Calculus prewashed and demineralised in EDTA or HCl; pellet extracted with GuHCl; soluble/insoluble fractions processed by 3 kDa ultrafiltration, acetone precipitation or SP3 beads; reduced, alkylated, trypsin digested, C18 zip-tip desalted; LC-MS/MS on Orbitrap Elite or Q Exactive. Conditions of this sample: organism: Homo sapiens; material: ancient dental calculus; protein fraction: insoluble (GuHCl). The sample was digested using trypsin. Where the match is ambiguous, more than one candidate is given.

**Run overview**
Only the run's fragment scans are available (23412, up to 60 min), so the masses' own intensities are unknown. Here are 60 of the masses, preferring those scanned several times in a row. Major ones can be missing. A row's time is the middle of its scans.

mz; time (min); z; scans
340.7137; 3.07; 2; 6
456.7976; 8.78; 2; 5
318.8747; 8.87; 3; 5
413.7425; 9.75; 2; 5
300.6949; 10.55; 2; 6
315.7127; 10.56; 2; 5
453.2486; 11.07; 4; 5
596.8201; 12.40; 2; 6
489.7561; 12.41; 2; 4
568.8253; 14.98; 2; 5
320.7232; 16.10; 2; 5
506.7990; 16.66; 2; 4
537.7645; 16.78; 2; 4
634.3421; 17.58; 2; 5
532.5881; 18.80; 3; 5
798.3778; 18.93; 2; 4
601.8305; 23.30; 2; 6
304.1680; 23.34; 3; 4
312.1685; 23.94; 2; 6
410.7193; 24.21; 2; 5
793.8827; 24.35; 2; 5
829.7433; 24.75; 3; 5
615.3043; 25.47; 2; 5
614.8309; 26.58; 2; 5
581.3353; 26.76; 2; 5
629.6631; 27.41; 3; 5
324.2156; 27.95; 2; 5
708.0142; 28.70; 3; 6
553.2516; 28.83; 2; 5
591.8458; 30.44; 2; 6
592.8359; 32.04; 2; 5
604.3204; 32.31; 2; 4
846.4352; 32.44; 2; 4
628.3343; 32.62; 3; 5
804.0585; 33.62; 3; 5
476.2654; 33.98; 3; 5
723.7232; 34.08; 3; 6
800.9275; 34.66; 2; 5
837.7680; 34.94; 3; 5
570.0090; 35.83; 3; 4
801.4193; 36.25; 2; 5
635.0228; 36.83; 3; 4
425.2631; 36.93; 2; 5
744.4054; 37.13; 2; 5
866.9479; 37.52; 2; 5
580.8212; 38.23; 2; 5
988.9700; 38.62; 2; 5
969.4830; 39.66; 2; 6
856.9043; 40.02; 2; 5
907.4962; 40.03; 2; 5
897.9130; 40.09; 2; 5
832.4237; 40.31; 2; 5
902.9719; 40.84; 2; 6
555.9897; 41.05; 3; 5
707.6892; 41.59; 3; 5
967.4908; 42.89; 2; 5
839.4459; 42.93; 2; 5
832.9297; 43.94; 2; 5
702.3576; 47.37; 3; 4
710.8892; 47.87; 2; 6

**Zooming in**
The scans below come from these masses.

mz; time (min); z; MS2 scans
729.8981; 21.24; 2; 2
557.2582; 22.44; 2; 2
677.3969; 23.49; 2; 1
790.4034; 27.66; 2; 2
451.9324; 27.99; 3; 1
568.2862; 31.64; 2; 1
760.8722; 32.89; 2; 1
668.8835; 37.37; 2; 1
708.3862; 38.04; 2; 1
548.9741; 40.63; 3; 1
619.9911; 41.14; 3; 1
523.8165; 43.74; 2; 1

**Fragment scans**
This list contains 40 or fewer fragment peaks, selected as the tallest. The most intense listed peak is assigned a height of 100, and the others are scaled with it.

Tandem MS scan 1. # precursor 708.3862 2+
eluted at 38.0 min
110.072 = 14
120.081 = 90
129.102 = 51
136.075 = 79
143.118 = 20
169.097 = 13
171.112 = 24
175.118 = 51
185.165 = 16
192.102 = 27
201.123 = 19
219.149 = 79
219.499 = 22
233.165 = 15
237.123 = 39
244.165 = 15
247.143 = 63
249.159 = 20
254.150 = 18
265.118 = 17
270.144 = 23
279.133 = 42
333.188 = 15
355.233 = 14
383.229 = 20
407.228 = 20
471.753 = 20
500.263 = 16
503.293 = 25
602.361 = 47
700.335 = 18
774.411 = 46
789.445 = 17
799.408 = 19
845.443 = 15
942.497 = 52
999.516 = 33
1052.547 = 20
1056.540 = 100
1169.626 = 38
Hits: unassigned

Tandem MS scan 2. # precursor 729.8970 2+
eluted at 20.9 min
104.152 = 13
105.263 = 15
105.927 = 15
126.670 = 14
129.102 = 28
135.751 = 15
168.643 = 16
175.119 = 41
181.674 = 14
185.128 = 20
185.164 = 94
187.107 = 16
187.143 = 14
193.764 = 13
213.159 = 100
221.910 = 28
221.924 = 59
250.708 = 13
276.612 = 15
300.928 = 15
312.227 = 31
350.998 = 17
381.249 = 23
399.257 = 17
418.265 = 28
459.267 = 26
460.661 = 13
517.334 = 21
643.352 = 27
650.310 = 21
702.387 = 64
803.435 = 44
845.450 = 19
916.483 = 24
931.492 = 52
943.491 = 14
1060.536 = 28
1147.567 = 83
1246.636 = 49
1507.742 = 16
Hits:
- IVVSEQTGSVQGVR, very high, 99%
Explained peaks:
m/z 175.12: y(1)
m/z 459.27: y(4)
m/z 702.39: y(7)
m/z 803.44: y(8)
m/z 931.49: y(9)
m/z 1060.54: y(10)
m/z 1147.57: y(11)
m/z 1246.64: y(12)
m/z 213.16: b(2)
m/z 312.23: b(3)
m/z 399.26: b(4)
m/z 381.25: b(4)-H2O
m/z 185.16: a(2)
m/z 187.11: internal VS

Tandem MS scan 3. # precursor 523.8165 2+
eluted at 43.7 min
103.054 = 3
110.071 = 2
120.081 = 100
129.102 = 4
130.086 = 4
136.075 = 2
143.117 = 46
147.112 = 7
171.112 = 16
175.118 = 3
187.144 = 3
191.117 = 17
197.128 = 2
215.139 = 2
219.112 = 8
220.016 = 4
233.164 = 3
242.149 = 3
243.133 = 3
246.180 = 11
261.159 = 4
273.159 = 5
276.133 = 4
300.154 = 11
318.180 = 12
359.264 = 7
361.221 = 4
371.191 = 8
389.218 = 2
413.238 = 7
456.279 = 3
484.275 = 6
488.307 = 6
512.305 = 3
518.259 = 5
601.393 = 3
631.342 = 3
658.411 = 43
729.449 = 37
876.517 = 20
Hits:
- GLFAGIEIVK, very high, 99%
Explained peaks:
m/z 147.11: y(1)
m/z 246.18: y(2)
m/z 359.26: y(3)
m/z 488.31: y(4)
m/z 601.39: y(5)
m/z 658.41: y(6)
m/z 729.45: y(7)
m/z 876.52: y(8)
m/z 171.11: b(2)
m/z 318.18: b(3)
m/z 389.22: b(4)
m/z 129.10: y(1)-H2O
m/z 130.09: y(1)-NH3
m/z 143.12: a(2)
m/z 361.22: a(4)
m/z 191.12: internal FA-CO
m/z 215.14: internal IE-CO
m/z 219.11: internal FA
m/z 233.16: internal LF-CO
m/z 242.15: internal AGI
m/z 243.13: internal IE
m/z 261.16: internal LF
m/z 276.13: internal FAG
m/z 300.15: internal GIE
m/z 371.19: internal AGIE
m/z 413.24: internal GIEI
m/z 120.08: immonium F

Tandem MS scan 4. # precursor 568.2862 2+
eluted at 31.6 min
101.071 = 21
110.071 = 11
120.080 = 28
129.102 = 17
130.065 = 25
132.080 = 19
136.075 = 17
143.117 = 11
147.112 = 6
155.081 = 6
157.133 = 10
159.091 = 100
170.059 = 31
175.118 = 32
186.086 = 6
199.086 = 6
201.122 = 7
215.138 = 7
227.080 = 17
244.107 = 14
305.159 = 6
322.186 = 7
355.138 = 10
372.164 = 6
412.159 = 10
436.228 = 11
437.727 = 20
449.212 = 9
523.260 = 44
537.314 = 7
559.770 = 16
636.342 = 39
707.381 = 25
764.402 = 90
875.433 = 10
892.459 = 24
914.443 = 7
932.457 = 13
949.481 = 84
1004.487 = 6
Hits:
- WGQGALSNFR, very high, 99%
Explained peaks:
m/z 175.12: y(1)
m/z 322.19: y(2)
m/z 436.23: y(3)
m/z 523.26: y(4)
m/z 636.34: y(5)
m/z 707.38: y(6)
m/z 764.40: y(7)
m/z 892.46: y(8)
m/z 949.48: y(9)
m/z 244.11: b(2)
m/z 372.16: b(3)
m/z 305.16: y(2)-NH3
m/z 875.43: y(8)-NH3
m/z 437.73: y(8)-H2O++
m/z 932.46: y(9)-NH3
m/z 355.14: b(3)-NH3
m/z 412.16: b(4)-NH3
m/z 559.77: prec-NH3++
m/z 186.09: internal GQ
m/z 201.12: internal LS
m/z 101.07: immonium Q
m/z 120.08: immonium F
m/z 159.09: immonium W

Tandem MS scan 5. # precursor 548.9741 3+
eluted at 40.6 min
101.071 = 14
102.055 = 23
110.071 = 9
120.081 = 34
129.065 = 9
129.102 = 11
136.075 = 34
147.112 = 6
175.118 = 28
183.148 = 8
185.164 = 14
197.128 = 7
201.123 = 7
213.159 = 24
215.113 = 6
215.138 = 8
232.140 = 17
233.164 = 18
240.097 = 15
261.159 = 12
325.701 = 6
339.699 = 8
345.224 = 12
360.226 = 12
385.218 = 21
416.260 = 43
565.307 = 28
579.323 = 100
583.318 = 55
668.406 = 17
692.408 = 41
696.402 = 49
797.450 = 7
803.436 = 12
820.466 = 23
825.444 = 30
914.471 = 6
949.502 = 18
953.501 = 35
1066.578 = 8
Hits:
- REVPTIEQLYALGR, very high, 99%
Explained peaks:
m/z 175.12: y(1)
m/z 232.14: y(2)
m/z 345.22: y(3)
m/z 416.26: y(4)
m/z 579.32: y(5)
m/z 692.41: y(6)
m/z 820.47: y(7)
m/z 949.50: y(8)
m/z 385.22: b(3)
m/z 583.32: b(5)
m/z 696.40: b(6)
m/z 825.44: b(7)
m/z 953.50: b(8)
m/z 1066.58: b(9)
m/z 215.11: y(2)-NH3
m/z 803.44: y(7)-NH3
m/z 565.31: b(5)-H2O
m/z 339.70: b(6)-H2O++
m/z 668.41: a(6)
m/z 797.45: a(7)
m/z 197.13: internal VP
m/z 215.14: internal TI
m/z 101.07: immonium Q
m/z 102.06: immonium E
m/z 136.08: immonium Y

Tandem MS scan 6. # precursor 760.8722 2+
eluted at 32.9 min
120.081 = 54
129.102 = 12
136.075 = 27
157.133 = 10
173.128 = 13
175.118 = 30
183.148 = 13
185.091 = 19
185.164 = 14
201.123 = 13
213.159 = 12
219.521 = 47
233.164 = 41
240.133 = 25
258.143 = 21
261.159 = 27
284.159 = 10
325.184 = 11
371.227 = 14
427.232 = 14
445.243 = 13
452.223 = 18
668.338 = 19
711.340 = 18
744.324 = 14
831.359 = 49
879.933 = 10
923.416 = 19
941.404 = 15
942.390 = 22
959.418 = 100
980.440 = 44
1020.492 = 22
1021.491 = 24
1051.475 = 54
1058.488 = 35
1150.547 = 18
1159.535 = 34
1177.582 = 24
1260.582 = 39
Hits:
- LFTTVQSYEYGGR, very high, 99%
Explained peaks:
m/z 175.12: y(1)
m/z 452.22: y(4)
m/z 744.32: y(6)
m/z 831.36: y(7)
m/z 959.42: y(8)
m/z 1058.49: y(9)
m/z 1159.54: y(10)
m/z 1260.58: y(11)
m/z 261.16: b(2)
m/z 941.40: y(8)-H2O
m/z 942.39: y(8)-NH3
m/z 445.24: b(4)-H2O
m/z 233.16: a(2)
m/z 173.13: internal TV-CO
m/z 201.12: internal TV
m/z 120.08: immonium F
m/z 136.08: immonium Y

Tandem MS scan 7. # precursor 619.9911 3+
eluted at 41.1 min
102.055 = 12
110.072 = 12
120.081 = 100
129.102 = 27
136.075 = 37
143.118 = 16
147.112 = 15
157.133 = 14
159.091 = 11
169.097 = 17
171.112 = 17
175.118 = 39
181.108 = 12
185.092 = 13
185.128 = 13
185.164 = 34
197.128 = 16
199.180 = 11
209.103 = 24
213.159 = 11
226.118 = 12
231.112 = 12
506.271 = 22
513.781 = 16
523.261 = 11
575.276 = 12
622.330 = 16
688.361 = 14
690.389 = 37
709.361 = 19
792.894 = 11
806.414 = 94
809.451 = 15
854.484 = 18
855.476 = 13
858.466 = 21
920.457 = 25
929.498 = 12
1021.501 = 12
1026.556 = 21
Hits:
- HAPSLLAFTNPSVNSFR, very high, 99%
Explained peaks:
m/z 175.12: y(1)
m/z 523.26: y(4)
m/z 622.33: y(5)
m/z 709.36: y(6)
m/z 806.41: y(7)
m/z 920.46: y(8)
m/z 1021.50: y(9)
m/z 209.10: b(2)
m/z 506.27: b(5)
m/z 690.39: b(7)
m/z 181.11: a(2)
m/z 157.13: internal LA-CO
m/z 169.10: internal AP
m/z 185.09: internal PS
m/z 185.13: internal LA
m/z 110.07: immonium H
m/z 120.08: immonium F

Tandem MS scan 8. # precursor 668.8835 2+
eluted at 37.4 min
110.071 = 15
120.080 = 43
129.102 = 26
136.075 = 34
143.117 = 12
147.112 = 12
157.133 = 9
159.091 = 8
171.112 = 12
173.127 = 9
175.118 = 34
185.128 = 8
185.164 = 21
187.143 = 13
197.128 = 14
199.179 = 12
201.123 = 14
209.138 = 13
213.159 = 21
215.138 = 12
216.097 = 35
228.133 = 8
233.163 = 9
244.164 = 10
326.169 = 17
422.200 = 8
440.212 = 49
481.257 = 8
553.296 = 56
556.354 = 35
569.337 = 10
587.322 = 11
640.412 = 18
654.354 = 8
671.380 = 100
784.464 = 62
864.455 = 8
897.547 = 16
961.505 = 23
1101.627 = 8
Hits:
- (-17.03)-QITNLIDGVRPK, high, 95%
Explained peaks:
m/z 147.11: y(1)
m/z 244.16: y(2)
m/z 556.35: y(5)
m/z 671.38: y(6)
m/z 784.46: y(7)
m/z 897.55: y(8)
m/z 326.17: b(3)
m/z 440.21: b(4)
m/z 553.30: b(5)
m/z 129.10: y(1)-H2O
m/z 654.35: y(6)-NH3
m/z 422.20: b(4)-H2O
m/z 197.13: a(2)
m/z 187.14: internal IT-CO
m/z 215.14: internal IT
m/z 216.10: internal TN
m/z 228.13: internal NL

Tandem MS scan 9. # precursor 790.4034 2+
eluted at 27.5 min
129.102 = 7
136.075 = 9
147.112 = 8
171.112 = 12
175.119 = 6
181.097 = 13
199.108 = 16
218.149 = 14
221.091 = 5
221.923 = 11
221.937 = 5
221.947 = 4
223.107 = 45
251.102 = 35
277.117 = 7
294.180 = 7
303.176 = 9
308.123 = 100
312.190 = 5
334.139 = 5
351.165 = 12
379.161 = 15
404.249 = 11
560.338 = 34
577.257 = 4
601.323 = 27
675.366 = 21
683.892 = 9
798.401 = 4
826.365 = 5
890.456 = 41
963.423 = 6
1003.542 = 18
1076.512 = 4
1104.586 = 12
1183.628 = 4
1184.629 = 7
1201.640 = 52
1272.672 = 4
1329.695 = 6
Hits:
- SYGAPTITNDGVSVAK, very high, 99%
Explained peaks:
m/z 147.11: y(1)
m/z 218.15: y(2)
m/z 404.25: y(4)
m/z 560.34: y(6)
m/z 675.37: y(7)
m/z 890.46: y(9)
m/z 1003.54: y(10)
m/z 1104.59: y(11)
m/z 1201.64: y(12)
m/z 601.32: y(12)++
m/z 1272.67: y(13)
m/z 1329.70: y(14)
m/z 251.10: b(2)
m/z 308.12: b(3)
m/z 379.16: b(4)
m/z 577.26: b(6)
m/z 129.10: y(1)-H2O
m/z 1183.63: y(12)-H2O
m/z 223.11: a(2)
m/z 351.17: a(4)
m/z 171.11: internal VA
m/z 181.10: internal PT-H2O
m/z 199.11: internal PT
m/z 221.09: internal YG
m/z 294.18: internal PTI-H2O
m/z 312.19: internal PTI
m/z 136.08: immonium Y

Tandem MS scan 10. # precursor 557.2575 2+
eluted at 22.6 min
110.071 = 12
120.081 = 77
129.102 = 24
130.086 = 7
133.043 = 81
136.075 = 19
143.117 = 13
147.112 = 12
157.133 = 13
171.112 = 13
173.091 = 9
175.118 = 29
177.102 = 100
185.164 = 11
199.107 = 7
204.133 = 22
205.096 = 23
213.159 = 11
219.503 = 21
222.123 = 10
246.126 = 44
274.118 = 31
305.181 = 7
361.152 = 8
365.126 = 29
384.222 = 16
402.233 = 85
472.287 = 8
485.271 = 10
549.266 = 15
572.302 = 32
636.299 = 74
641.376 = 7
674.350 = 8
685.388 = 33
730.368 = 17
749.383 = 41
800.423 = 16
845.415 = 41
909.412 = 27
Hits:
- GFC(+57.02)LSM(+15.99)PTGK, very high, 99%
Explained peaks:
m/z 147.11: y(1)
m/z 204.13: y(2)
m/z 305.18: y(3)
m/z 402.23: y(4)
m/z 549.27: y(5)
m/z 636.30: y(6)
m/z 749.38: y(7)
m/z 909.41: y(8)
m/z 205.10: b(2)
m/z 365.13: b(3)
m/z 129.10: y(1)-H2O
m/z 130.09: y(1)-NH3
m/z 384.22: y(4)-H2O
m/z 485.27: y(5)-CH4SO
m/z 572.30: y(6)-CH4SO
m/z 685.39: y(7)-CH4SO
m/z 845.42: y(8)-CH4SO
m/z 177.10: a(2)
m/z 171.11: internal PT-CO
m/z 199.11: internal PT
m/z 246.13: internal C(+57.02)L-CO
m/z 274.12: internal C(+57.02)L
m/z 361.15: internal C(+57.02)LS
m/z 120.08: immonium F
m/z 133.04: immonium C(cam)

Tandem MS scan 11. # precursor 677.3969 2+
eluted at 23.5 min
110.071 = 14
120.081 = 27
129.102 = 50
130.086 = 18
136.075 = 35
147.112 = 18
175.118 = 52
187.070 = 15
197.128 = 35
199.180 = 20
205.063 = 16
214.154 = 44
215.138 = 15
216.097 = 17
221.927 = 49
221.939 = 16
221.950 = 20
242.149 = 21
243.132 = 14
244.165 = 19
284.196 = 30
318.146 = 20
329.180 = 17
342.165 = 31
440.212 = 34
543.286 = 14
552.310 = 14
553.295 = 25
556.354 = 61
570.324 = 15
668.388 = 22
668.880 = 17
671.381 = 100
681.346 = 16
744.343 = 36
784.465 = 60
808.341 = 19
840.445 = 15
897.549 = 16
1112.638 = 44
Relative to scan 8, the neutral mass is about 17.03 Da heavier. The peaks in common include scan 8's y(1), y(2), y(5), y(6), y(7) and y(8). Moved by the same mass: scan 8's b(5) to 570.32.
Hits:
- QITNLIDGVRPK, high, 95%
Explained peaks:
m/z 147.11: y(1)
m/z 244.17: y(2)
m/z 556.35: y(5)
m/z 671.38: y(6)
m/z 784.47: y(7)
m/z 897.55: y(8)
m/z 1112.64: y(10)
m/z 242.15: b(2)
m/z 570.32: b(5)
m/z 129.10: y(1)-H2O
m/z 130.09: y(1)-NH3
m/z 440.21: b(4)-NH3
m/z 552.31: b(5)-H2O
m/z 553.30: b(5)-NH3
m/z 214.15: a(2)
m/z 668.39: prec-H2O++
m/z 668.88: prec-NH3++
m/z 197.13: internal IT-H2O
m/z 215.14: internal IT
m/z 216.10: internal TN
m/z 329.18: internal ITN

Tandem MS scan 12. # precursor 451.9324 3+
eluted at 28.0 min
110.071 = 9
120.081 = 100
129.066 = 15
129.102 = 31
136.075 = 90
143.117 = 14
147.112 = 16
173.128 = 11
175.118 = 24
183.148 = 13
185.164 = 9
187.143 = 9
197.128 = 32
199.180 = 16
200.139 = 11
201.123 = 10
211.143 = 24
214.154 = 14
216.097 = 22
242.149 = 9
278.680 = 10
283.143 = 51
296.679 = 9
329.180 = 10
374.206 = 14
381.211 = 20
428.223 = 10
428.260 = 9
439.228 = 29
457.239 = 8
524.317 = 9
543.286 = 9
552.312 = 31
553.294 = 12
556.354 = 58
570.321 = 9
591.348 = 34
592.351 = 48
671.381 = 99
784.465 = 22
Same neutral mass as scan 11, at another charge, but 4 min later. Recurring here: scan 11's b(2), b(5), y(1), y(5), y(6) and y(7).
Hits:
- QITNLIDGVRPK, high, 95%
Explained peaks:
m/z 147.11: y(1)
m/z 556.35: y(5)
m/z 278.68: y(5)++
m/z 671.38: y(6)
m/z 784.47: y(7)
m/z 242.15: b(2)
m/z 457.24: b(4)
m/z 570.32: b(5)
m/z 129.10: y(1)-H2O
m/z 439.23: b(4)-H2O
m/z 552.31: b(5)-H2O
m/z 553.29: b(5)-NH3
m/z 214.15: a(2)
m/z 329.18: internal ITN
m/z 428.22: internal DGVR

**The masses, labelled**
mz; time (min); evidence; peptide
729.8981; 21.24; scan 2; IVVSEQTGSVQGVR
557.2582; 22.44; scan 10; GFC(+57.02)LSM(+15.99)PTGK
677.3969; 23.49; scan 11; QITNLIDGVRPK
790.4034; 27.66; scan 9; SYGAPTITNDGVSVAK
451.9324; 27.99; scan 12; QITNLIDGVRPK
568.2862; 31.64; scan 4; WGQGALSNFR
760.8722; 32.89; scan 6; LFTTVQSYEYGGR
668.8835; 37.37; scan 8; (-17.03)-QITNLIDGVRPK
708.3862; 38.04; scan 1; unknown
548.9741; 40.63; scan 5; REVPTIEQLYALGR
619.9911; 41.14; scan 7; HAPSLLAFTNPSVNSFR
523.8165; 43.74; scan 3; GLFAGIEIVK